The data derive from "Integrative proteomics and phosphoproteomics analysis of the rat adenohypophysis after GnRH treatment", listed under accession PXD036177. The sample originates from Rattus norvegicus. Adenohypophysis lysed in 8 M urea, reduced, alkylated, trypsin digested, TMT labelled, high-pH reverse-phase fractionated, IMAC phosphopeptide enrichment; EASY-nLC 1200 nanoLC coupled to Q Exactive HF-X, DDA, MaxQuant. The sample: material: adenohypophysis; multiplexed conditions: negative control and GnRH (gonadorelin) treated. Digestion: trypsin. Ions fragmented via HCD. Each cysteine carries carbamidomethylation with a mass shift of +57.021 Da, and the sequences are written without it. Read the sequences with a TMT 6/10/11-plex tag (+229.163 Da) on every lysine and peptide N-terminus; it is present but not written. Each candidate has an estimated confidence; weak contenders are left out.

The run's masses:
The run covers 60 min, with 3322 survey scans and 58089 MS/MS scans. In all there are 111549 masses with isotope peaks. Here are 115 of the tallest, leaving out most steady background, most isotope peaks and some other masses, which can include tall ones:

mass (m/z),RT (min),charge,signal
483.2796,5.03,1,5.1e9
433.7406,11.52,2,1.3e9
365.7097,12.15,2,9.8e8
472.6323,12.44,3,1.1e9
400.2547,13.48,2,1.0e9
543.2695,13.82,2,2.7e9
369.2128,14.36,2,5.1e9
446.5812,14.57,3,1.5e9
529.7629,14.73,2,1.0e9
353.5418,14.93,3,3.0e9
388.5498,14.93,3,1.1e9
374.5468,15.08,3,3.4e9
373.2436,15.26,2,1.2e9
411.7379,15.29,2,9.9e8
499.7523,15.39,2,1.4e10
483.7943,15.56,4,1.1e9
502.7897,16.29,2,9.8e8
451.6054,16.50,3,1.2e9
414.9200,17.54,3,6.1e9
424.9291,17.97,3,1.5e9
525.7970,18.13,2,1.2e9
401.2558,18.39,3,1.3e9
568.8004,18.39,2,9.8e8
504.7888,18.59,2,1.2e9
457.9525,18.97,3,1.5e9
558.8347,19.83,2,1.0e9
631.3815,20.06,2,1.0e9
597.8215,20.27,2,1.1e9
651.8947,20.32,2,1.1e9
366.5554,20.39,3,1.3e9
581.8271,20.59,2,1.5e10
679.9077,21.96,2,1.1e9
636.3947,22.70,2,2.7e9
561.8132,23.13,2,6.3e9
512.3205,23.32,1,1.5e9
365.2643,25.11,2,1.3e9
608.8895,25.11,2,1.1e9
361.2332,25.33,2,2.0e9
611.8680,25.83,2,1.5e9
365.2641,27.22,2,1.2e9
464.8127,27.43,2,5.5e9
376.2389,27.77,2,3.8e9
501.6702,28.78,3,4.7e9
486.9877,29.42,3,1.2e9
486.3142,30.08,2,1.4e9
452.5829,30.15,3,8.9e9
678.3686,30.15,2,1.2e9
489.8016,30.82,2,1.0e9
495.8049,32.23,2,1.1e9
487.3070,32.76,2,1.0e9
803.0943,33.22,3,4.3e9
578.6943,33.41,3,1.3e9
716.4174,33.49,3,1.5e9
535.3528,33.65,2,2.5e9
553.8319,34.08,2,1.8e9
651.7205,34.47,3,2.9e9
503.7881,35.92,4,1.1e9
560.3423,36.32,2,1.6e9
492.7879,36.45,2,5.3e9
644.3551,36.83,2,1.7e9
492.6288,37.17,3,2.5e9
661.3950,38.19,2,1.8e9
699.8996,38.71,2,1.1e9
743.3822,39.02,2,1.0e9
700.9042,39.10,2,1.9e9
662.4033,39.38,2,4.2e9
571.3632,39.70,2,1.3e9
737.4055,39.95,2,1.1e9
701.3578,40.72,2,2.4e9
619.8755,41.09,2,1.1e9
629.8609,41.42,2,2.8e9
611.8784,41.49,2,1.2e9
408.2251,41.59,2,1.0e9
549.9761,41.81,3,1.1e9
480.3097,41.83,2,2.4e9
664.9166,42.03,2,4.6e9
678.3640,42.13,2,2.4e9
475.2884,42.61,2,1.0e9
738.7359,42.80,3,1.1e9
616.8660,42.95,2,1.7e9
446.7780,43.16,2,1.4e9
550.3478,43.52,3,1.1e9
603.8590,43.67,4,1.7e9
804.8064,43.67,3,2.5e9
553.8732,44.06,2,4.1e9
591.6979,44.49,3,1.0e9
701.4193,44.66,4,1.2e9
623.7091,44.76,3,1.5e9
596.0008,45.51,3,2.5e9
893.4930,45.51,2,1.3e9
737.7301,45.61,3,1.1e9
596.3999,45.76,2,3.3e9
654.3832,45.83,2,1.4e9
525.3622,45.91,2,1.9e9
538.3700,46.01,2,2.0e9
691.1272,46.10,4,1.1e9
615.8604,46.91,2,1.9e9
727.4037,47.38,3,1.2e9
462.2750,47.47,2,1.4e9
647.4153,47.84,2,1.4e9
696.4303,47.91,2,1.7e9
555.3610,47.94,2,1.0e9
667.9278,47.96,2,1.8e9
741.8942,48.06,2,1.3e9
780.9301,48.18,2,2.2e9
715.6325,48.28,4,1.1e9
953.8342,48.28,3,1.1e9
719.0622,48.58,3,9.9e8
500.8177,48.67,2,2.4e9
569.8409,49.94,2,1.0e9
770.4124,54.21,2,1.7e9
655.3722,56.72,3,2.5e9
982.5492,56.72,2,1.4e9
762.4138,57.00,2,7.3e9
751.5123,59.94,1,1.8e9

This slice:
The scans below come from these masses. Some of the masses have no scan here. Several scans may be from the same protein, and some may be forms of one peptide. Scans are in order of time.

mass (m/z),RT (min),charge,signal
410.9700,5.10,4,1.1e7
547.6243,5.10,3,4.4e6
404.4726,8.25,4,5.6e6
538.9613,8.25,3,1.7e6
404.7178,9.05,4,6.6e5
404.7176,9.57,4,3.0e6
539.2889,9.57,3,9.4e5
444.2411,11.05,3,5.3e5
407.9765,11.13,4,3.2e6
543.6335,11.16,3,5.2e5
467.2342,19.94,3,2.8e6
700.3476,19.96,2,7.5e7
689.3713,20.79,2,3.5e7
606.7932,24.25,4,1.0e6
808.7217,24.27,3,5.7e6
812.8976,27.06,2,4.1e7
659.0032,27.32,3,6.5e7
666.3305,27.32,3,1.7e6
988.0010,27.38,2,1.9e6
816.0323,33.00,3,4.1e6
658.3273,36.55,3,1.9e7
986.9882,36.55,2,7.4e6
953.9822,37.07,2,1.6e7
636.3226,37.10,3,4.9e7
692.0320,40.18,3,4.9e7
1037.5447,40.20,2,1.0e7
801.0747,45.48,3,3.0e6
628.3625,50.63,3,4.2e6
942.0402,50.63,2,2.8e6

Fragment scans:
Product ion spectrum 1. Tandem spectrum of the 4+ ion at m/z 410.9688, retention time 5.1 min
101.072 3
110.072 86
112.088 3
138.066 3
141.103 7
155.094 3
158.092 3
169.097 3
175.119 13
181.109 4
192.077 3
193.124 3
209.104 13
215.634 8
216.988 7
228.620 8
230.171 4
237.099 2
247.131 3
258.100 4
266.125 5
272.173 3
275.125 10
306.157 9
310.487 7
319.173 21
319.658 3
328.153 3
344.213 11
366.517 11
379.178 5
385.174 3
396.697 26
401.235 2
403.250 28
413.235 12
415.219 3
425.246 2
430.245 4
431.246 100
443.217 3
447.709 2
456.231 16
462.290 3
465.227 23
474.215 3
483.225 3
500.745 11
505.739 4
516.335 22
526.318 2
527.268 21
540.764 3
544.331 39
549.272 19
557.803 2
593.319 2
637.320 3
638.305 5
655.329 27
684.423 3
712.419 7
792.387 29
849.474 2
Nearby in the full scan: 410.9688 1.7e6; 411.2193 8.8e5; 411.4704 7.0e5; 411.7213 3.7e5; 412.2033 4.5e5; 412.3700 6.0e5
Peptide call: GGSLPAHHQAHGSR
Est. probability: 0.99
Source protein: Basement membrane-specific heparan sulfate proteoglycan core protein (Hspg2, A0A8I6ASH2)
Peak labels: [(431.246, "b3"), (110.072, "H immonium"), (544.331, "b4"), (792.387, "y7"), (403.250, "a3"), (655.329, "y6"), (396.697, "y7(2+)"), (465.227, "y8(2+)"), (516.335, "a4"), (319.173, "y3"), (527.268, "y5"), (549.272, "y10(2+)"), (456.231, "y4"), (175.119, "y1"), (209.104, "int(AH)"), (413.235, "b3-H2O"), (344.213, "b2"), (500.745, "y9(2+)"), (366.517, "y10(3+)"), (275.125, "int(HH)"), (306.157, "int(PAH)"), (228.620, "y4(2+)"), (712.419, "b6"), (310.487, "y8(3+)"), (141.103, "int(PA-CO)"), (266.125, "int(HQ)"), (638.305, "y6-NH3"), (230.171, "intact tag"), (181.109, "int(AH-CO)"), (443.217, "int(PAHH)"), (319.658, "y6-NH3(2+)"), (169.097, "int(PA)"), (112.088, "R-NH3 immonium"), (637.320, "y6-H2O"), (101.072, "Q immonium"), (540.764, "y10-NH3(2+)"), (247.131, "int(HH-CO)"), (684.423, "a6"), (158.092, "y1-NH3"), (425.246, "b7(2+)"), (849.474, "b7"), (526.318, "b4-H2O"), (593.319, "b10(2+)"), (557.803, "b9(2+)")]

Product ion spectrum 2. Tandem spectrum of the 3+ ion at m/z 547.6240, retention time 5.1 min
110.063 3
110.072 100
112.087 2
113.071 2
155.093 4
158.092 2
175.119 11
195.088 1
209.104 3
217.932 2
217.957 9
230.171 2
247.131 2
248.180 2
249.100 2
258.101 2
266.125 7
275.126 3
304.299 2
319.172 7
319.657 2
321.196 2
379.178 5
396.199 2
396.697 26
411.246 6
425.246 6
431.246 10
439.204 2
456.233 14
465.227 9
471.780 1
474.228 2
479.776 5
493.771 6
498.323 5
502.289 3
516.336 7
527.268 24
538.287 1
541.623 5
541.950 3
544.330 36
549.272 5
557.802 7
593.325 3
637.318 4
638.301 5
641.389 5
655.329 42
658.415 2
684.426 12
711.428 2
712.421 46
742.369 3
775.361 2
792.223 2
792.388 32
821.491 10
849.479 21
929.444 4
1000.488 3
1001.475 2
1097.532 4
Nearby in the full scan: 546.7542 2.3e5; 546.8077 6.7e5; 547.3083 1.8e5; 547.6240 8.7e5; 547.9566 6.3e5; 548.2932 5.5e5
The same neutral mass as scan 1, at another charge and at about the same time. Recurring here: scan 1's y3, y4, y5, y6, y7, y7(2+), y8(2+) and y10(2+).
Peptide call: GGSLPAHHQAHGSR
Est. probability: 0.99
Source protein: Basement membrane-specific heparan sulfate proteoglycan core protein (Hspg2, A0A8I6ASH2)
Peak labels: [(110.072, "H immonium"), (712.421, "b6"), (655.329, "y6"), (544.330, "b4"), (792.388, "y7"), (396.697, "y7(2+)"), (527.268, "y5"), (849.479, "b7"), (456.233, "y4"), (684.426, "a6"), (175.119, "y1"), (431.246, "b3"), (465.227, "y8(2+)"), (319.172, "y3"), (266.125, "int(HQ)"), (516.336, "a4"), (557.802, "b9(2+)"), (425.246, "b7(2+)"), (493.771, "b8(2+)"), (641.389, "b5"), (638.301, "y6-NH3"), (549.272, "y10(2+)"), (541.623, "parent-H2O(3+)"), (1097.532, "y10"), (929.444, "y8"), (637.318, "y6-H2O"), (275.126, "int(HH)"), (1000.488, "y9"), (593.325, "b10(2+)"), (541.950, "parent-NH3(3+)"), (209.104, "int(AH)"), (230.171, "intact tag"), (112.087, "R-NH3 immonium"), (775.361, "y7-NH3"), (439.204, "y4-NH3"), (319.657, "y6-NH3(2+)"), (158.092, "y1-NH3"), (247.131, "int(HH-CO)"), (195.088, "int(HG)")]

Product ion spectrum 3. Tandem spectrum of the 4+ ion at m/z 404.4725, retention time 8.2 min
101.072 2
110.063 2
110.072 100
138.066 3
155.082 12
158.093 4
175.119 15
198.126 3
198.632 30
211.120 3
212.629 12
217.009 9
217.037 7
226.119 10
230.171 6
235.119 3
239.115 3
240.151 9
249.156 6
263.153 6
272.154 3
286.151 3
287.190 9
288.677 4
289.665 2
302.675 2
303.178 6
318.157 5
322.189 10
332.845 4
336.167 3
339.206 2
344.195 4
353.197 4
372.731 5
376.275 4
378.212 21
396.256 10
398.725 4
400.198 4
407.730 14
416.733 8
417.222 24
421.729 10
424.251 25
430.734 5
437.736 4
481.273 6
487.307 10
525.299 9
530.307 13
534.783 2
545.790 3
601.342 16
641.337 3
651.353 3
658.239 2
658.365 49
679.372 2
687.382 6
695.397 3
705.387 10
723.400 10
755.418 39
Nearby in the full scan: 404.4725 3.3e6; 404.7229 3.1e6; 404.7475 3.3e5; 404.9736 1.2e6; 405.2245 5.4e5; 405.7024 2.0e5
Peptide call: GHTPTHPGALNQR
Est. probability: 0.99
Source protein: Basement membrane-specific heparan sulfate proteoglycan core protein (Hspg2, A0A8I6ASH2)
Peak labels: [(110.072, "H immonium"), (658.365, "y6"), (755.418, "y7"), (424.251, "b2"), (417.222, "y3"), (378.212, "y7(2+)"), (601.342, "y5"), (175.119, "y1"), (530.307, "y4"), (155.082, "int(PG)"), (212.629, "b2(2+)"), (705.387, "b5-H2O"), (421.729, "b6-H2O(2+)"), (396.256, "a2"), (226.119, "int(PGA)"), (723.400, "b5"), (287.190, "b1"), (525.299, "b3"), (303.178, "y2"), (263.153, "b3(2+)"), (230.171, "intact tag"), (430.734, "b6(2+)"), (318.157, "int(HTP-H2O)"), (353.197, "b5-H2O(2+)"), (400.198, "y3-NH3"), (158.093, "y1-NH3"), (336.167, "int(HTP)"), (239.115, "int(HT)"), (286.151, "y2-NH3"), (641.337, "y6-NH3"), (235.119, "int(HP)"), (211.120, "int(HT-CO)"), (545.790, "y10(2+)"), (302.675, "b4-H2O(2+)"), (339.206, "int(PGAL)"), (101.072, "Q immonium")]

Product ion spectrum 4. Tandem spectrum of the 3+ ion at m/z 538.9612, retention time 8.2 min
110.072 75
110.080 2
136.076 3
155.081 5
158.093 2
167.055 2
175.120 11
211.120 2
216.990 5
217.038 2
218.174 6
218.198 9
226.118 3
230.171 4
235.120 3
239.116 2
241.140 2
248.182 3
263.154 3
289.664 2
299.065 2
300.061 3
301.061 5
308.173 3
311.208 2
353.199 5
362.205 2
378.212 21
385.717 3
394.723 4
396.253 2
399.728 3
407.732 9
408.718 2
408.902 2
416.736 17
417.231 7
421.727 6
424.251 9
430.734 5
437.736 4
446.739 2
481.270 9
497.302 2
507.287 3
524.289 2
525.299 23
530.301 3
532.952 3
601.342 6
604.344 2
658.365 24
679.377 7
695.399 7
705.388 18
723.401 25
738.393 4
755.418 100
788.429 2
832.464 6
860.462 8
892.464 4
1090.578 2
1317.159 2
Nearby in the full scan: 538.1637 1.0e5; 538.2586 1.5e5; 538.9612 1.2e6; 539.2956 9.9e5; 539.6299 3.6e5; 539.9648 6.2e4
Same neutral mass as scan 3, in a different charge state and at about the same time. Shared peaks include scan 3's b5, b6(2+), y1, y4, y5, y6, y7 and y7(2+).
Peptide call: GHTPTHPGALNQR
Est. probability: 0.99
Source protein: Basement membrane-specific heparan sulfate proteoglycan core protein (Hspg2, A0A8I6ASH2)
Peak labels: [(755.418, "y7"), (110.072, "H immonium"), (723.401, "b5"), (658.365, "y6"), (525.299, "b3"), (378.212, "y7(2+)"), (705.388, "b5-H2O"), (175.120, "y1"), (424.251, "b2"), (860.462, "b6"), (421.727, "b6-H2O(2+)"), (601.342, "y5"), (832.464, "a6"), (430.734, "b6(2+)"), (353.199, "b5-H2O(2+)"), (155.081, "int(PG)"), (230.171, "intact tag"), (738.393, "y7-NH3"), (263.154, "b3(2+)"), (226.118, "int(PGA)"), (235.120, "int(HP)"), (530.301, "y4"), (507.287, "b3-H2O"), (362.205, "b5(2+)"), (497.302, "a3"), (1090.578, "y10"), (604.344, "b4-H2O"), (446.739, "y8(2+)"), (158.093, "y1-NH3"), (211.120, "int(HT-CO)"), (239.116, "int(HT)"), (396.253, "a2")]

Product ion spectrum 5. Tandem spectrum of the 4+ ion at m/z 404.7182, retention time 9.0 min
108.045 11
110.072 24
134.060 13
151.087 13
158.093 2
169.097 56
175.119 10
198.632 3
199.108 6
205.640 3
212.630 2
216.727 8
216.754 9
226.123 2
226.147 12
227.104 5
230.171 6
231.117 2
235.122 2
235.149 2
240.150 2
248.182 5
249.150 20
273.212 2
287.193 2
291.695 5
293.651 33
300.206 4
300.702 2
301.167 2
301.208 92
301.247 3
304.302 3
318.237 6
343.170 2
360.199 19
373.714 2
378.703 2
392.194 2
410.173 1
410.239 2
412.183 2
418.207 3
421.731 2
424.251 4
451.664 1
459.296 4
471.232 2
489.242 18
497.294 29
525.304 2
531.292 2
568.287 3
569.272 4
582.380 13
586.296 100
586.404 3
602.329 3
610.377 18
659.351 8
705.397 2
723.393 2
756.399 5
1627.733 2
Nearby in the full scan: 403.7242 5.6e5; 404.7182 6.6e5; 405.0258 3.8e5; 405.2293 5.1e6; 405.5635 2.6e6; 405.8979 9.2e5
Relative to scan 4, the neutral mass is about 0.98 Da heavier. Shared peaks include that scan's b2, b3, b5 and y1. Shifted by that mass, divided by the ion's charge: scan 4's y4 to 531.292, y5 to 602.329, y6 to 659.351, y7 to 756.399, y7(2+) to 378.703.
Peptide call: GHTPTHPGALNQ[+0.9840]R
Est. probability: 0.70
Could also be: GHTPTHPGALN[+0.9840]QR - 0.30
Localization is not certain.
Source protein: Basement membrane-specific heparan sulfate proteoglycan core protein (Hspg2, A0A8I6ASH2)
Peak labels (best match): [(110.072, "H immonium"), (489.242, "y9-NH3(2+)"), (175.119, "y1"), (659.351, "y6"), (230.171, "intact tag"), (756.399, "y7"), (424.251, "b2"), (602.329, "y5"), (418.207, "y3"), (705.397, "b5-H2O"), (212.630, "b2(2+)"), (525.304, "b3"), (158.093, "y1-NH3"), (421.731, "b6-H2O(2+)"), (378.703, "y7(2+)"), (287.193, "b1"), (531.292, "y4"), (723.393, "b5")]

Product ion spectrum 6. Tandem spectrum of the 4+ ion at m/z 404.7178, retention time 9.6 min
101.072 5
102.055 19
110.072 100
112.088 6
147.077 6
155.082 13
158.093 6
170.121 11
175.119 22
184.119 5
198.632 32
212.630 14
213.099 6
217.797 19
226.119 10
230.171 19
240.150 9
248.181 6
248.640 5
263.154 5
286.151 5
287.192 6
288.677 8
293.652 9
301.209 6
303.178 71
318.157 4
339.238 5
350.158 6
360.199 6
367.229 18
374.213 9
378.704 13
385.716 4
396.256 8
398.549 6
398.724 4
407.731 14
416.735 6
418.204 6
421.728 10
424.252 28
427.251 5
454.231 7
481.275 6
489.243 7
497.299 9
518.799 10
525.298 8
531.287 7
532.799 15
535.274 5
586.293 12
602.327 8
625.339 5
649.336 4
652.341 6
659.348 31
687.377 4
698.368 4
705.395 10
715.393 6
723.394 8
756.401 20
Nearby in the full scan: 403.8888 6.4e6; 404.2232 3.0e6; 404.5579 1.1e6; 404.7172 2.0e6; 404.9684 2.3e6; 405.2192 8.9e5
Against scan 4, this peptide measures about 0.98 Da heavier. Shared peaks include that scan's b2, b3, b3(2+), b5 and y1. Moved by the same mass, divided by the ion's charge: that scan's y4 to 531.287, y5 to 602.327, y6 to 659.348, y7 to 756.401, y7(2+) to 378.704.
Peptide call: GHTPTHPGALN[+0.9840]QR
Est. probability: 0.99
Source protein: Basement membrane-specific heparan sulfate proteoglycan core protein (Hspg2, A0A8I6ASH2)
Peak labels: [(110.072, "H immonium"), (303.178, "y2"), (659.348, "y6"), (424.252, "b2"), (175.119, "y1"), (756.401, "y7"), (230.171, "intact tag"), (212.630, "b2(2+)"), (378.704, "y7(2+)"), (155.082, "int(PG)"), (705.395, "b5-H2O"), (226.119, "int(PGA)"), (421.728, "b6-H2O(2+)"), (497.299, "a3"), (396.256, "a2"), (723.394, "b5"), (525.298, "b3"), (602.327, "y5"), (454.231, "int(PGALN[+0.9840])"), (489.243, "y9-NH3(2+)"), (531.287, "y4"), (158.093, "y1-NH3"), (418.204, "y3"), (287.192, "b1"), (112.088, "R-NH3 immonium"), (101.072, "Q immonium"), (263.154, "b3(2+)"), (286.151, "y2-NH3")]

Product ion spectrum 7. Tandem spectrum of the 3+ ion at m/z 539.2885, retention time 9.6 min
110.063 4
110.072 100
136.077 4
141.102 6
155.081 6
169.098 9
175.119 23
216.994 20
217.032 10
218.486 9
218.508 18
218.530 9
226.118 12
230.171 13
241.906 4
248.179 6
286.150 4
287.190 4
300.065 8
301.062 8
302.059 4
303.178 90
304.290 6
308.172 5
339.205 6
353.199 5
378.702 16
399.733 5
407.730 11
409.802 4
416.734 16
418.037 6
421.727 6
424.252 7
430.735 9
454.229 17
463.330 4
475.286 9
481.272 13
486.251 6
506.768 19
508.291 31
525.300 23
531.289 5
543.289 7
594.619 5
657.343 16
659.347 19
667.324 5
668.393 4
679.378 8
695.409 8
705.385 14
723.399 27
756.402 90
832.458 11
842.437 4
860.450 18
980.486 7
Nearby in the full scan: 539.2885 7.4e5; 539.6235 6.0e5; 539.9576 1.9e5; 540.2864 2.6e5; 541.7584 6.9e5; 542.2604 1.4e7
Same neutral mass as scan 6, in a different charge state and at about the same time. Shared peaks include that scan's b3, b5, y1, y2, y4, y6, y7 and y7(2+).
Peptide call: GHTPTHPGALN[+0.9840]QR
Est. probability: 0.99
Source protein: Basement membrane-specific heparan sulfate proteoglycan core protein (Hspg2, A0A8I6ASH2)
Peak labels: [(110.072, "H immonium"), (756.402, "y7"), (303.178, "y2"), (723.399, "b5"), (175.119, "y1"), (525.300, "b3"), (659.347, "y6"), (860.450, "b6"), (454.229, "int(PGALN[+0.9840])"), (378.702, "y7(2+)"), (657.343, "b11(2+)"), (705.385, "b5-H2O"), (230.171, "intact tag"), (226.118, "int(PGA)"), (832.458, "a6"), (430.735, "b6(2+)"), (695.409, "a5"), (424.252, "b2"), (543.289, "b9(2+)"), (339.205, "int(PGAL)"), (421.727, "b6-H2O(2+)"), (155.081, "int(PG)"), (353.199, "b5-H2O(2+)"), (531.289, "y4"), (287.190, "b1"), (286.150, "y2-NH3")]

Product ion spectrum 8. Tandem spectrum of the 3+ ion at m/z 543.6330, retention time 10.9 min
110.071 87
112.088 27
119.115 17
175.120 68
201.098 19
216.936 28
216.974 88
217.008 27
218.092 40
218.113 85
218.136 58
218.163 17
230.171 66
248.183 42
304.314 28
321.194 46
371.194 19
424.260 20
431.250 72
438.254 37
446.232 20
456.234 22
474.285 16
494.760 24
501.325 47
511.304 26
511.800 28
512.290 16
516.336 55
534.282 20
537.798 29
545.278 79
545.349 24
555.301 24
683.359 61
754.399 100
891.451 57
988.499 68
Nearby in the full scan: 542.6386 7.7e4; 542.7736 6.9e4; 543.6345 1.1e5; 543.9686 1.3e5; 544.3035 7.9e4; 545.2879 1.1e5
Peptide call: GGSLPPHAQVHGSR
Est. probability: 0.99
Source protein: Basement membrane-specific heparan sulfate proteoglycan core protein (Hspg2, A0A8I6ASH2)
Peak labels: [(754.399, "y7"), (110.071, "H immonium"), (431.250, "b3"), (175.120, "y1"), (988.499, "y9"), (230.171, "intact tag"), (683.359, "y6"), (891.451, "y8"), (438.254, "b7(2+)"), (537.798, "b9(2+)"), (112.088, "R-NH3 immonium"), (494.760, "y9(2+)"), (555.301, "y5"), (456.234, "y4"), (446.232, "y8(2+)"), (534.282, "y10-H2O(2+)")]

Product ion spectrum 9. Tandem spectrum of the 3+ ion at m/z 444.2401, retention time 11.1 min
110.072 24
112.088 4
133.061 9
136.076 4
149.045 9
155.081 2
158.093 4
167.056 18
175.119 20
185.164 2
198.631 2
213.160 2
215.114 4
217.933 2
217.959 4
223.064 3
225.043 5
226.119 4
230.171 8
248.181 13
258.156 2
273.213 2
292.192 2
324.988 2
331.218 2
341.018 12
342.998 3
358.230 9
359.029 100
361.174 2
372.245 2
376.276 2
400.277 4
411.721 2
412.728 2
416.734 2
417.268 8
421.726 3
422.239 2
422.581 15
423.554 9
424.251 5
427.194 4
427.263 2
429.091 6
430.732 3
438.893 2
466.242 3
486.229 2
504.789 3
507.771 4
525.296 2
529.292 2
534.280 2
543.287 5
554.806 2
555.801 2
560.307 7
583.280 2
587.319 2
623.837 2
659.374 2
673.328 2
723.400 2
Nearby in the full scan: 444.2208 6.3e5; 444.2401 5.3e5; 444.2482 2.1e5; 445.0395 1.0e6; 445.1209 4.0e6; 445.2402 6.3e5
Relative to scan 3, the neutral mass is about 284.16 Da lighter. Shared peaks include scan 3's b2, b3, b5 and b6(2+). Moved by the same mass: scan 3's y3 to 133.061 (y1 here).
Peptide call: GHTPTHPGALN
Est. probability: 0.70
Source protein: Basement membrane-specific heparan sulfate proteoglycan core protein (Hspg2, A0A8I6ASH2), if the peptide is right
Peak labels: [(110.072, "H immonium"), (133.061, "y1"), (230.171, "intact tag"), (543.287, "b9(2+)"), (424.251, "b2"), (507.771, "b8(2+)"), (430.732, "b6(2+)"), (421.726, "b6-H2O(2+)"), (723.400, "b5"), (525.296, "b3"), (534.280, "b9-H2O(2+)")]

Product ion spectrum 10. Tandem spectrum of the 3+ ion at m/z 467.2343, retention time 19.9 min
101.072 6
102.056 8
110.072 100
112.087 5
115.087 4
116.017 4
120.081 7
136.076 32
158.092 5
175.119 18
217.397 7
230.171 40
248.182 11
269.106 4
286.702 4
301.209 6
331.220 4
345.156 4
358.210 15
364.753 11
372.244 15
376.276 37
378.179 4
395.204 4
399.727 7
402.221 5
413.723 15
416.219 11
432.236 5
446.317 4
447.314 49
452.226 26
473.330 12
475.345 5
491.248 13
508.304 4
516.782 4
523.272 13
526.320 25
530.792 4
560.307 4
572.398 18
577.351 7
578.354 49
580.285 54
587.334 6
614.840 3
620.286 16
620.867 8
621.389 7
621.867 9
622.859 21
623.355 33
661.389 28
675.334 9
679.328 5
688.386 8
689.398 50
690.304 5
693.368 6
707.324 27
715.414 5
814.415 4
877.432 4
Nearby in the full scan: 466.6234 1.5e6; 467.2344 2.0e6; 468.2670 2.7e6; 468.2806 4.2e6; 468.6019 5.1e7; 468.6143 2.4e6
Peptide call: TCESLGAGGYR
Est. probability: 0.99
Source protein: Basement membrane-specific heparan sulfate proteoglycan core protein (Hspg2, A0A8I6ASH2)
Peak labels: [(580.285, "y6"), (230.171, "intact tag"), (136.076, "Y immonium"), (707.324, "b4"), (452.226, "y4"), (175.119, "y1"), (620.286, "b3"), (491.248, "b2"), (102.056, "E immonium"), (693.368, "y7"), (112.087, "R-NH3 immonium"), (158.092, "y1-NH3"), (679.328, "a4"), (877.432, "b6"), (331.220, "b1"), (395.204, "y3"), (378.179, "y3-NH3")]

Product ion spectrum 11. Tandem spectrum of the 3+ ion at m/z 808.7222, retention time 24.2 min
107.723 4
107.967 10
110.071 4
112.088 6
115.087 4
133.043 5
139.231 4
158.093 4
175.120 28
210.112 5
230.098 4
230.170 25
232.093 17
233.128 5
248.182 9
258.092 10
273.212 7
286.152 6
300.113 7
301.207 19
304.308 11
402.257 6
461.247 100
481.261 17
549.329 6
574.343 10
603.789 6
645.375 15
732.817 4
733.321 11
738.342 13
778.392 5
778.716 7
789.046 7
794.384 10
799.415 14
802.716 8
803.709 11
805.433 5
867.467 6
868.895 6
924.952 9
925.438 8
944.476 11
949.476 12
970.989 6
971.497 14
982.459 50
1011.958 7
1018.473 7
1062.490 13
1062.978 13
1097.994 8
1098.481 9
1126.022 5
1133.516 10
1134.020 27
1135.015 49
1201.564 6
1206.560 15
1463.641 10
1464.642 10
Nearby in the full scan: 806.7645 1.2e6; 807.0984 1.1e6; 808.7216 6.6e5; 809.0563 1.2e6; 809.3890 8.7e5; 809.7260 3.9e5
Peptide call: ATATACRPCPCPYIDASQR
Est. probability: 0.99
Source protein: Basement membrane-specific heparan sulfate proteoglycan core protein (Hspg2, A0A8I6ASH2)
Peak labels: [(461.247, "y4"), (982.459, "b15(2+)"), (175.120, "y1"), (230.170, "intact tag"), (301.207, "b1"), (481.261, "b7(2+)"), (1206.560, "y10"), (645.375, "b5"), (1062.490, "y18(2+)"), (738.342, "b11(2+)"), (949.476, "y8"), (944.476, "b7-NH3"), (1464.642, "y12 M+1"), (1463.641, "y12"), (574.343, "b4"), (258.092, "int(PC)"), (924.952, "b14(2+)"), (802.716, "parent-H2O(3+)"), (273.212, "a1"), (1011.958, "y17(2+)"), (402.257, "b2"), (1201.564, "b9-NH3"), (286.152, "y2-NH3"), (603.789, "y10(2+)"), (112.088, "R-NH3 immonium"), (133.043, "C(cam) immonium"), (230.098, "int(PC-CO)"), (158.093, "y1-NH3")]

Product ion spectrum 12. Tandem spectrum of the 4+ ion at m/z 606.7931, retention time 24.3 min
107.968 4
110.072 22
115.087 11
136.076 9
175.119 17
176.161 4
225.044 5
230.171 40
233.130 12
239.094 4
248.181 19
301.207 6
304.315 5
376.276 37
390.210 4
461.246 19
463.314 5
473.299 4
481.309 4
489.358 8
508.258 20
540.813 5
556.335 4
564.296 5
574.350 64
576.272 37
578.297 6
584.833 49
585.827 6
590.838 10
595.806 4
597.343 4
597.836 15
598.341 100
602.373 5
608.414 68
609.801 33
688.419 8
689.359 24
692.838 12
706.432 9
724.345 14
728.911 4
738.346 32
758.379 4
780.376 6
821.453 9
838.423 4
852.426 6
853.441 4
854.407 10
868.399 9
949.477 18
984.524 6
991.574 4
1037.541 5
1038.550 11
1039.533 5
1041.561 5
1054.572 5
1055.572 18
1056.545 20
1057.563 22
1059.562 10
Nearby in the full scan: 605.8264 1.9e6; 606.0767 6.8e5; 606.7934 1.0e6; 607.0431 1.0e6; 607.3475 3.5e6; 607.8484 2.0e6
Same neutral mass as scan 11, in a different charge state and at about the same time. The peaks in common include that scan's b1, b4, b11(2+), y1, y4 and y8.
Peptide call: ATATACRPCPCPYIDASQR
Est. probability: 0.99
Source protein: Basement membrane-specific heparan sulfate proteoglycan core protein (Hspg2, A0A8I6ASH2)
Peak labels: [(574.350, "b4"), (230.171, "intact tag"), (576.272, "y5"), (609.801, "b9(2+)"), (738.346, "b11(2+)"), (689.359, "y6"), (461.246, "y4"), (949.477, "y8"), (175.119, "y1"), (136.076, "Y immonium"), (868.399, "b13(2+)"), (852.426, "y7"), (301.207, "b1"), (390.210, "y3"), (556.335, "b4-H2O"), (473.299, "b3")]

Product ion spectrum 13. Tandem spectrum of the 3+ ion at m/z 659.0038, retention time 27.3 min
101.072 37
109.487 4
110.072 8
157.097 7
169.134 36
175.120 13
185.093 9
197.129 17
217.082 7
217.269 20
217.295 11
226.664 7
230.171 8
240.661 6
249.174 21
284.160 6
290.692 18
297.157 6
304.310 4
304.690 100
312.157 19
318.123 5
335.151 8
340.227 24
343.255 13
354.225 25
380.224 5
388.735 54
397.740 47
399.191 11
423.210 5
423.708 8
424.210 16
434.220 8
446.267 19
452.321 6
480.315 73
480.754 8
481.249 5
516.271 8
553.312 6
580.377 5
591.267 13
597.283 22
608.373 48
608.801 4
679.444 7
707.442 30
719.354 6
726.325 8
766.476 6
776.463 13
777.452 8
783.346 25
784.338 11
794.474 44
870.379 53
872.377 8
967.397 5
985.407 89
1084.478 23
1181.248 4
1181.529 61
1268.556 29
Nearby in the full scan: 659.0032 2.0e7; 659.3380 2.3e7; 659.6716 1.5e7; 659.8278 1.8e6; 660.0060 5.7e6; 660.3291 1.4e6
Peptide call: LHQVSPVDSGEYVCR
Est. probability: 0.99
Source protein: Basement membrane-specific heparan sulfate proteoglycan core protein (Hspg2, A0A8I6ASH2)
Peak labels: [(304.690, "b3(2+)"), (985.407, "y8"), (480.315, "b2"), (1181.529, "y10"), (388.735, "b5-H2O(2+)"), (870.379, "y7"), (608.373, "b3"), (397.740, "b5(2+)"), (794.474, "b5"), (101.072, "Q immonium"), (169.134, "int(PV-CO)"), (707.442, "b4"), (1268.556, "y11"), (354.225, "b4(2+)"), (783.346, "y6"), (1084.478, "y9"), (597.283, "y4"), (446.267, "b6(2+)"), (312.157, "int(PVD)"), (197.129, "int(PV)"), (343.255, "b1"), (776.463, "b5-H2O"), (175.120, "y1"), (591.267, "y10(2+)"), (399.191, "int(SPVD)"), (185.093, "int(SP)"), (335.151, "y2"), (434.220, "y3"), (777.452, "b5-NH3"), (726.325, "y5"), (110.072, "H immonium"), (230.171, "intact tag"), (157.097, "int(SP-CO)"), (679.444, "a4"), (452.321, "a2"), (240.661, "b2(2+)"), (553.312, "b8(2+)"), (284.160, "int(VSP)"), (766.476, "a5"), (580.377, "a3"), (318.123, "y2-NH3"), (967.397, "y8-H2O")]

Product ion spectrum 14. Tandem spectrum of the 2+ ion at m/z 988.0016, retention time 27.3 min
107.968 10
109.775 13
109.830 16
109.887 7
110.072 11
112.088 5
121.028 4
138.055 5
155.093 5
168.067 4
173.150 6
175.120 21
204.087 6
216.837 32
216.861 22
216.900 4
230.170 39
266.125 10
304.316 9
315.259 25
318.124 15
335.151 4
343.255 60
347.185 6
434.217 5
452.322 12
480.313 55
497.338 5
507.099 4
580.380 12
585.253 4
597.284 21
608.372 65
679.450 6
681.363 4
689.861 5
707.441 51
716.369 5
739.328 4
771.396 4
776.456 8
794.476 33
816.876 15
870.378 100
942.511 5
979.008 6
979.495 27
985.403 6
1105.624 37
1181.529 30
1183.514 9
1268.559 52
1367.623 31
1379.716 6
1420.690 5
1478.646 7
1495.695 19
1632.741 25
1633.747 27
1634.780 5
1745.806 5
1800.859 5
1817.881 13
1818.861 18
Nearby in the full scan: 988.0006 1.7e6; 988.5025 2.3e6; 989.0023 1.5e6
The same neutral mass as scan 13, in a different charge state and at about the same time. Shared peaks include scan 13's y1, y2, y3, y4, y7, y8, y10 and y11.
Peptide call: LHQVSPVDSGEYVCR
Est. probability: 0.99
Source protein: Basement membrane-specific heparan sulfate proteoglycan core protein (Hspg2, A0A8I6ASH2)
Peak labels: [(870.378, "y7"), (608.372, "b3"), (343.255, "b1"), (480.313, "b2"), (1268.559, "y11"), (707.441, "b4"), (230.170, "intact tag"), (1105.624, "b8"), (794.476, "b5"), (1367.623, "y12"), (1181.529, "y10"), (1633.747, "y14 M+1"), (979.495, "parent-NH3(2+)"), (315.259, "a1"), (1632.741, "y14"), (175.120, "y1"), (597.284, "y4"), (1495.695, "y13"), (816.876, "y14(2+)"), (318.124, "y2-NH3"), (580.380, "a3"), (452.322, "a2"), (110.072, "H immonium"), (266.125, "int(HQ)"), (776.456, "b5-H2O"), (1478.646, "y13-NH3"), (679.450, "a4"), (979.008, "parent-H2O(2+)"), (985.403, "y8"), (1800.859, "b14"), (434.217, "y3"), (689.861, "b11(2+)"), (112.088, "R-NH3 immonium"), (771.396, "b12(2+)"), (335.151, "y2"), (585.253, "int(PVDSGE)")]

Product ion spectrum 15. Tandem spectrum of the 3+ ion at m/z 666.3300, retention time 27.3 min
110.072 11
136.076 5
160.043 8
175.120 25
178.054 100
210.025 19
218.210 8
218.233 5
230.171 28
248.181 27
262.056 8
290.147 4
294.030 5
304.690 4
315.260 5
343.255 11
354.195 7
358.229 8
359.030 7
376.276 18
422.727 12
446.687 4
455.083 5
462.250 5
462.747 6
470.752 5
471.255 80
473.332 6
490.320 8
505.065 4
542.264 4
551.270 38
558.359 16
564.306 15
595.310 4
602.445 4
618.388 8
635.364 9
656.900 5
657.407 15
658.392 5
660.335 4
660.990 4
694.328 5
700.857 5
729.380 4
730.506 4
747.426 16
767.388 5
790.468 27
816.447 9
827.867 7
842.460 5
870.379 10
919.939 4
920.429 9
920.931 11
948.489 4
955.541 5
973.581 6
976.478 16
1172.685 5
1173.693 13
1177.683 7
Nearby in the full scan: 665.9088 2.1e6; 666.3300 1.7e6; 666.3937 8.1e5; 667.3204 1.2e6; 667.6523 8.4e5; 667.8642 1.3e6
Peptide call: no reliable match

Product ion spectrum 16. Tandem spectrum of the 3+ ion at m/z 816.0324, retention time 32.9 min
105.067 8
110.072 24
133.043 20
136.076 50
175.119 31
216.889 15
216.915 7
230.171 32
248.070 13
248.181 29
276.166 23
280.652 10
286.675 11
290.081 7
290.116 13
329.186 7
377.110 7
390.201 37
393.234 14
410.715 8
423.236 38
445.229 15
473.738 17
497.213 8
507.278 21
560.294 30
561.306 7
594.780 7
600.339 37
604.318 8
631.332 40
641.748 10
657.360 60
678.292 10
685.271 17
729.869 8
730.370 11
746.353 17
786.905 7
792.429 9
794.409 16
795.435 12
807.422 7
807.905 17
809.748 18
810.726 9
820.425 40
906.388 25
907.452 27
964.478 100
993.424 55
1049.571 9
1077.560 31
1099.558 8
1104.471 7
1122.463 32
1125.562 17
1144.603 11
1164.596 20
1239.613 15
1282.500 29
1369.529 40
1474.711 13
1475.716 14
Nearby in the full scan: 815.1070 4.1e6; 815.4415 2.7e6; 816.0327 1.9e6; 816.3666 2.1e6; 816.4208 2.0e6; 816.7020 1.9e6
Peptide call: CPIGYSGLSCESCDAHFTR
Est. probability: 0.99
Source protein: Basement membrane-specific heparan sulfate proteoglycan core protein (Hspg2, A0A8I6ASH2)
Peak labels: [(964.478, "b7"), (657.360, "b4"), (993.424, "y8"), (136.076, "Y immonium"), (631.332, "y5"), (1369.529, "y11"), (820.425, "b5"), (423.236, "y3"), (600.339, "b3"), (390.201, "b1"), (230.171, "intact tag"), (1122.463, "y9"), (1077.560, "b8"), (175.119, "y1"), (560.294, "y4"), (1282.500, "y10"), (907.452, "b6"), (906.388, "y7"), (110.072, "H immonium"), (276.166, "y2"), (133.043, "C(cam) immonium"), (1164.596, "b9"), (746.353, "y6"), (685.271, "y11(2+)"), (248.070, "int(SC)"), (641.748, "y10(2+)"), (280.652, "y4(2+)"), (792.429, "a5"), (1049.571, "a8"), (497.213, "y8(2+)"), (377.110, "int(SCE)"), (290.081, "int(CE)")]

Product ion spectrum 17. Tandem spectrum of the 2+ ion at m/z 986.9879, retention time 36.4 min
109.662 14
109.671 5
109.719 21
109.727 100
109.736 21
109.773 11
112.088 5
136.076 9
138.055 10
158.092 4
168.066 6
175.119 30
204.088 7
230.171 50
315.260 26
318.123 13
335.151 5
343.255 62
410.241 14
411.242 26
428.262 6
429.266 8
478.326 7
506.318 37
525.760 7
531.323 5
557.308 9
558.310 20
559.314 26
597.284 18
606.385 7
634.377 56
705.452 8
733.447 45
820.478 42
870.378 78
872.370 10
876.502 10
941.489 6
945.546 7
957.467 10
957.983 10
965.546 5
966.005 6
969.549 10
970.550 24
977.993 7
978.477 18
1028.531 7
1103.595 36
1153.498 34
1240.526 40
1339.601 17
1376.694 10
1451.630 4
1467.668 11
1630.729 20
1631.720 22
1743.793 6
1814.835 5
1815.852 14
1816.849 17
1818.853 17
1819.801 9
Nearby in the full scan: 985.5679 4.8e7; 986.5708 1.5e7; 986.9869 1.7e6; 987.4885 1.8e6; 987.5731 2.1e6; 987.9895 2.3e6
Peptide call: LYQVSPADSGEYVCR
Est. probability: 0.99
Source protein: Basement membrane-specific heparan sulfate proteoglycan core protein (Hspg2, A0A8I6ASH2)
Peak labels: [(870.378, "y7"), (343.255, "b1"), (634.377, "b3"), (230.171, "intact tag"), (733.447, "b4"), (820.478, "b5"), (1240.526, "y11"), (506.318, "b2"), (1103.595, "b8"), (1153.498, "y10"), (175.119, "y1"), (315.260, "a1"), (970.550, "b7-H2O"), (1631.720, "y14 M+1"), (1630.729, "y14"), (597.284, "y4"), (978.477, "parent-NH3(2+)"), (1339.601, "y12"), (318.123, "y2-NH3"), (1467.668, "y13"), (1376.694, "b11"), (136.076, "Y immonium"), (705.452, "a4"), (606.385, "a3"), (478.326, "a2"), (112.088, "R-NH3 immonium"), (335.151, "y2"), (158.092, "y1-NH3")]

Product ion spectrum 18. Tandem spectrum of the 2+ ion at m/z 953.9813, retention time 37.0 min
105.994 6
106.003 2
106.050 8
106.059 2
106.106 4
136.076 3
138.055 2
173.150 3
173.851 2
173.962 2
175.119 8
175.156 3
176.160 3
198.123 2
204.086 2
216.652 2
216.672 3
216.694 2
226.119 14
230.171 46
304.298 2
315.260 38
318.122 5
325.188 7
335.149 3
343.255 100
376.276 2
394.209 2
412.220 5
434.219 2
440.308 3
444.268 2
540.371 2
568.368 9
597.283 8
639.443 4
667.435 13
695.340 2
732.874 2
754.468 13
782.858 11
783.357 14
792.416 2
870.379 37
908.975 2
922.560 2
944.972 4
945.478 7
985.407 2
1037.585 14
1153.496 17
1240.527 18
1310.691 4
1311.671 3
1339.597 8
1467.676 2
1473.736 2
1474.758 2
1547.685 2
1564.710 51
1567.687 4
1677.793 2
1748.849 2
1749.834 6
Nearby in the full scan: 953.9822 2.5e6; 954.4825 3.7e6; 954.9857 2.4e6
Peptide call: LPQVSPADSGEYVCR
Est. probability: 0.99
Source protein: Basement membrane-specific heparan sulfate proteoglycan core protein (Hspg2, A0A8I6ASH2)
Peak labels: [(343.255, "b1"), (1564.710, "y14"), (230.171, "intact tag"), (315.260, "a1"), (870.379, "y7"), (1240.527, "y11"), (1153.496, "y10"), (226.119, "int(PQ)"), (1037.585, "b8"), (783.357, "y14(2+) M+1"), (754.468, "b5"), (667.435, "b4"), (782.858, "y14(2+)"), (568.368, "b3"), (597.283, "y4"), (175.119, "y1"), (1339.597, "y12"), (325.188, "int(PQV)"), (945.478, "parent-H2O(2+) M+1"), (412.220, "int(PQVS)"), (318.122, "y2-NH3"), (639.443, "a4"), (944.972, "parent-H2O(2+)"), (1310.691, "b11"), (136.076, "Y immonium"), (440.308, "b2"), (335.149, "y2"), (540.371, "a3"), (1547.685, "y14-NH3"), (985.407, "y8"), (1473.736, "b12"), (198.123, "int(PQ-CO)"), (434.219, "y3"), (922.560, "b7")]

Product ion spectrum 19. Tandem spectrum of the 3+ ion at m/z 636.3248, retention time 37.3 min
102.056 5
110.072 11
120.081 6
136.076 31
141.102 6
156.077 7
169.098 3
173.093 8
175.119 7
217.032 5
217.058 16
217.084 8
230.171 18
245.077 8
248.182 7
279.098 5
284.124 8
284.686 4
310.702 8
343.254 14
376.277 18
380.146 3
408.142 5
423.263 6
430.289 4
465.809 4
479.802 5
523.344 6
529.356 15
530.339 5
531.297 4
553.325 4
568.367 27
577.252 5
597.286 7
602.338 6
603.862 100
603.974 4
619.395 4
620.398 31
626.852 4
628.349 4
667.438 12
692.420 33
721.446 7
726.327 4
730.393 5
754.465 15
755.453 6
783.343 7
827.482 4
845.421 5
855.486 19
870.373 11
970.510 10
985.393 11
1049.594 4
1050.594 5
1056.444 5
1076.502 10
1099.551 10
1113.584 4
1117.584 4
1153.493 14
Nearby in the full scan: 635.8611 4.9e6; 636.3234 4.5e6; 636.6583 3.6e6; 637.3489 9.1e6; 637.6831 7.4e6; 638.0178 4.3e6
The same neutral mass as scan 18, in a different charge state and at about the same time. Shared peaks include that scan's b3, b4, b5, y1, y4, y7, y8 and y10.
Peptide call: LPQVSPADSGEYVCR
Est. probability: 0.99
Source protein: Basement membrane-specific heparan sulfate proteoglycan core protein (Hspg2, A0A8I6ASH2)
Peak labels: [(136.076, "Y immonium"), (568.367, "b3"), (230.171, "intact tag"), (754.465, "b5"), (343.254, "b1"), (1153.493, "y10"), (667.438, "b4"), (985.393, "y8"), (870.373, "y7"), (284.124, "int(PAD)"), (783.343, "y6"), (597.286, "y4"), (175.119, "y1"), (102.056, "E immonium"), (1056.444, "y9"), (577.252, "y10(2+)"), (726.327, "y5")]

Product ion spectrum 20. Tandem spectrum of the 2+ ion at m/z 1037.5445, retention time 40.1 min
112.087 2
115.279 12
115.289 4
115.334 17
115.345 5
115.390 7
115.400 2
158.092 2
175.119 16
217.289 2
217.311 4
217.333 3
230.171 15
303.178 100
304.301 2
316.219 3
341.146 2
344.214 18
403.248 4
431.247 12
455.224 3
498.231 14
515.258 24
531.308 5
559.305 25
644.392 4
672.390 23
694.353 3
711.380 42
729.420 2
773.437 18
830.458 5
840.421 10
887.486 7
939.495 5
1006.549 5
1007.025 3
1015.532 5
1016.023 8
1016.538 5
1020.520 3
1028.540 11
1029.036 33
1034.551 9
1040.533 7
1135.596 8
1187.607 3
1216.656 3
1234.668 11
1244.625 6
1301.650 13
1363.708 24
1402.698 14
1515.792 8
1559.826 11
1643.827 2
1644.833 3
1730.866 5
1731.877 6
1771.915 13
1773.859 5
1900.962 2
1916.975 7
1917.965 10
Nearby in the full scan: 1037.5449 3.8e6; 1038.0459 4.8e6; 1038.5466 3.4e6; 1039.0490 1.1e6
Peptide call: NSQLTGGFTVEPVPDGAR
Est. probability: 0.99
Source protein: Basement membrane-specific heparan sulfate proteoglycan core protein (Hspg2, A0A8I6ASH2)
Peak labels: [(303.178, "y3"), (711.380, "y7"), (1029.036, "parent-NH3(2+)"), (559.305, "b3"), (515.258, "y5"), (1363.708, "b11"), (672.390, "b4"), (344.214, "b1"), (773.437, "b5"), (175.119, "y1"), (230.171, "intact tag"), (1402.698, "y14"), (498.231, "y5-NH3"), (1301.650, "y13"), (1771.915, "b15"), (431.247, "b2"), (1028.540, "parent-H2O(2+)"), (1234.668, "b10"), (1559.826, "b13"), (840.421, "y8"), (1034.551, "b8"), (1135.596, "b9"), (1515.792, "y15"), (887.486, "b7"), (1040.533, "y10"), (1731.877, "y17 M+1"), (1244.625, "y12"), (830.458, "b6"), (531.308, "a3"), (1016.538, "b8-H2O"), (1730.866, "y17"), (1006.549, "a8"), (939.495, "y9"), (644.392, "a4"), (403.248, "a2"), (694.353, "y7-NH3"), (1187.607, "y11"), (1644.833, "y16 M+1"), (1216.656, "b10-H2O"), (316.219, "a1"), (341.146, "int(PDGA)"), (1643.827, "y16"), (158.092, "y1-NH3"), (112.087, "R-NH3 immonium")]

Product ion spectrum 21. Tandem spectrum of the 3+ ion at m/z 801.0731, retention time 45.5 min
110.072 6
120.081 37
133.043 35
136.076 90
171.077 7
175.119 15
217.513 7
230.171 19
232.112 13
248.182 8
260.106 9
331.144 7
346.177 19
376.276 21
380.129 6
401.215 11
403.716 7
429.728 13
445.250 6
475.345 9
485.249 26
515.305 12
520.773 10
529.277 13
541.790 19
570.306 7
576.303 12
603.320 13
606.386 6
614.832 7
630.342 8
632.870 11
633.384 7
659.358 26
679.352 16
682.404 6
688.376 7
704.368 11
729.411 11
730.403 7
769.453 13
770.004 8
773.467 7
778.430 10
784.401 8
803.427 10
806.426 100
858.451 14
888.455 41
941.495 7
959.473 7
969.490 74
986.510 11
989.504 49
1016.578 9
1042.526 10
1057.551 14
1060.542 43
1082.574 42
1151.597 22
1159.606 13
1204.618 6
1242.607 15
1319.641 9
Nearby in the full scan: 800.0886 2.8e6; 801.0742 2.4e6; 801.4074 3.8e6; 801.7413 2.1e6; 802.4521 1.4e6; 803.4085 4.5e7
Peptide call: VADSGFYLCVATSPTGTAQAR
Est. probability: 0.99
Source protein: Basement membrane-specific heparan sulfate proteoglycan core protein (Hspg2, A0A8I6ASH2)
Peak labels: [(806.426, "b6"), (136.076, "Y immonium"), (969.490, "b7"), (989.504, "y10"), (1060.542, "y11"), (1082.574, "b8"), (888.455, "y9"), (120.081, "F immonium"), (133.043, "C(cam) immonium"), (659.358, "b5"), (230.171, "intact tag"), (175.119, "y1"), (1242.607, "b9"), (529.277, "y5-NH3"), (232.112, "int(CV-CO)"), (603.320, "y6"), (1159.606, "y12"), (515.305, "b3"), (401.215, "y8(2+)"), (704.368, "y7"), (778.430, "a6"), (1042.526, "y11-H2O"), (1319.641, "y13"), (260.106, "int(CV)"), (784.401, "y8-NH3"), (331.144, "int(CVA)"), (941.495, "a7"), (445.250, "y4")]

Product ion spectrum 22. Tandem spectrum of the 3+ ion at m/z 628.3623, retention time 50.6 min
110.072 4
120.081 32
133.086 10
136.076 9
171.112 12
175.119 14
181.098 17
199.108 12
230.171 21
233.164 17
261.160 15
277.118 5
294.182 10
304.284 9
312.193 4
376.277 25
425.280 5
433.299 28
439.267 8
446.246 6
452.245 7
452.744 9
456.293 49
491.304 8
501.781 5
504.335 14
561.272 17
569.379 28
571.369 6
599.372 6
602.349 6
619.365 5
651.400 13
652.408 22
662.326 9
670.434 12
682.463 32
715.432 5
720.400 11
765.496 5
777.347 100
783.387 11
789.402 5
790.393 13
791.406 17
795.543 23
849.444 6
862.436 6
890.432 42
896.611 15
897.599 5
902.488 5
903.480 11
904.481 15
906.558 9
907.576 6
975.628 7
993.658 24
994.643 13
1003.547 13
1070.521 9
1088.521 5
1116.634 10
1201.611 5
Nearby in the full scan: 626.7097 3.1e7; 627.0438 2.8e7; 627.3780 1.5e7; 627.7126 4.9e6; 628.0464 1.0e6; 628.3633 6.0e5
Peptide call: SEN[+0.9840]TDIPTLLIPAIR
Est. probability: 0.99
Source protein: Basement membrane-specific heparan sulfate proteoglycan core protein (Hspg2, A0A8I6ASH2)
Peak labels: [(777.347, "b5"), (456.293, "y4"), (890.432, "b6"), (682.463, "y6"), (569.379, "y5"), (993.658, "y9"), (795.543, "y7"), (230.171, "intact tag"), (561.272, "b3"), (181.098, "int(PT-H2O)"), (175.119, "y1"), (199.108, "int(PT)"), (171.112, "int(PT-CO)"), (294.182, "int(IPT-H2O)"), (662.326, "b4"), (1070.521, "b8-H2O"), (439.267, "y4-NH3"), (975.628, "y9-H2O"), (446.246, "b2"), (862.436, "a6"), (1088.521, "b8"), (1201.611, "b9"), (312.193, "int(IPT)")]

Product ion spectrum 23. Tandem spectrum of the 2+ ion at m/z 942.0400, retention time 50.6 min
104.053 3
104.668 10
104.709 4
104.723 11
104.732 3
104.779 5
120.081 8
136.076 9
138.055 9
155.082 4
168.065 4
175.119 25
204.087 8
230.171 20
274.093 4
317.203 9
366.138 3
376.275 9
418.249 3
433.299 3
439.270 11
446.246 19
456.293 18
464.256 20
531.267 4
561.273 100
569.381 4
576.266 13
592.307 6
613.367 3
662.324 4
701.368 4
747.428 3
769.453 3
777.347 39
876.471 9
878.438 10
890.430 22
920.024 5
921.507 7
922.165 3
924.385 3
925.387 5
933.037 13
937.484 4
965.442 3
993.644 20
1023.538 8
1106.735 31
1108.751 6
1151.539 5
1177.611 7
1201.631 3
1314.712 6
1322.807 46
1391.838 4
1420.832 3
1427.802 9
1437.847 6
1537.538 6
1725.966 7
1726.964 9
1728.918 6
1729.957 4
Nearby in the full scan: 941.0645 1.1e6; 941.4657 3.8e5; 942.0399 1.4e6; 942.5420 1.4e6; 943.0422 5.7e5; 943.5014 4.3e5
Same neutral mass as scan 22, at another charge and at about the same time. The peaks in common include scan 22's b4, b5, b6, b9, y1, y4, y5 and y9.
Peptide call: SEN[+0.9840]TDIPTLLIPAIR
Est. probability: 0.99
Source protein: Basement membrane-specific heparan sulfate proteoglycan core protein (Hspg2, A0A8I6ASH2)
Peak labels: [(561.273, "b3"), (1322.807, "y12"), (777.347, "b5"), (1106.735, "y10"), (175.119, "y1"), (890.430, "b6"), (230.171, "intact tag"), (993.644, "y9"), (446.246, "b2"), (456.293, "y4"), (933.037, "parent-H2O(2+)"), (439.270, "y4-NH3"), (317.203, "b1"), (1427.802, "b11"), (1314.712, "b10"), (1437.847, "y13"), (662.324, "b4"), (569.381, "y5"), (1201.631, "b9"), (418.249, "a2")]

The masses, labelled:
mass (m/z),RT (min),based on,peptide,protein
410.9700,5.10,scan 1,GGSLPAHHQAHGSR,Hspg2
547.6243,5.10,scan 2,GGSLPAHHQAHGSR,Hspg2
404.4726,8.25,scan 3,GHTPTHPGALNQR,Hspg2
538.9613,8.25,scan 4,GHTPTHPGALNQR,Hspg2
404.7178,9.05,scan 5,GHTPTHPGALNQ[+0.9840]R (site uncertain),Hspg2
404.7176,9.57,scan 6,GHTPTHPGALN[+0.9840]QR,Hspg2
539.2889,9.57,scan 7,GHTPTHPGALN[+0.9840]QR,Hspg2
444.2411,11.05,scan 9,GHTPTHPGALN (uncertain),"Hspg2, if the peptide is right"
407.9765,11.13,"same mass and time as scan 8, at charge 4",GGSLPPHAQVHGSR,Hspg2
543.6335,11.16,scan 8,GGSLPPHAQVHGSR,Hspg2
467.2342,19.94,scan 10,TCESLGAGGYR,Hspg2
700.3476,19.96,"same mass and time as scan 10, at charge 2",TCESLGAGGYR,Hspg2
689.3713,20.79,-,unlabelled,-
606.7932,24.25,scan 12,ATATACRPCPCPYIDASQR,Hspg2
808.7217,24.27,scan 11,ATATACRPCPCPYIDASQR,Hspg2
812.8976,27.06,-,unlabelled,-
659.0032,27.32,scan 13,LHQVSPVDSGEYVCR,Hspg2
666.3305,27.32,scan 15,unlabelled,-
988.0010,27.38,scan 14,LHQVSPVDSGEYVCR,Hspg2
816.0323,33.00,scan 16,CPIGYSGLSCESCDAHFTR,Hspg2
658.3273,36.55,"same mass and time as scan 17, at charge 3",LYQVSPADSGEYVCR,Hspg2
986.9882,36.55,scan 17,LYQVSPADSGEYVCR,Hspg2
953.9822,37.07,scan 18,LPQVSPADSGEYVCR,Hspg2
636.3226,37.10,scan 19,LPQVSPADSGEYVCR,Hspg2
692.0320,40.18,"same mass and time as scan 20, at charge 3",NSQLTGGFTVEPVPDGAR,Hspg2
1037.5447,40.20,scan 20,NSQLTGGFTVEPVPDGAR,Hspg2
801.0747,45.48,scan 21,VADSGFYLCVATSPTGTAQAR,Hspg2
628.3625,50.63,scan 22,SEN[+0.9840]TDIPTLLIPAIR,Hspg2
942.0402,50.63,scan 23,SEN[+0.9840]TDIPTLLIPAIR,Hspg2

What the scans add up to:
- Scans 1, 2, 3, 4, 5, 6, 7, 8, 10, 11, 12, 13, 14, 16, 17, 18, 19, 20, 21, 22 and 23: 12 peptides of Basement membrane-specific heparan sulfate proteoglycan core protein (Hspg2, A0A8I6ASH2). These scans cover residues 647-659, 732-750, 805-823, 1363-1380, 1626-1636, 2000-2035, 2086-2099, 2102-2116, 2393-2407, 2763-2776 and 2779-2793 of its 4387 residues. Scan 9 may belong here too.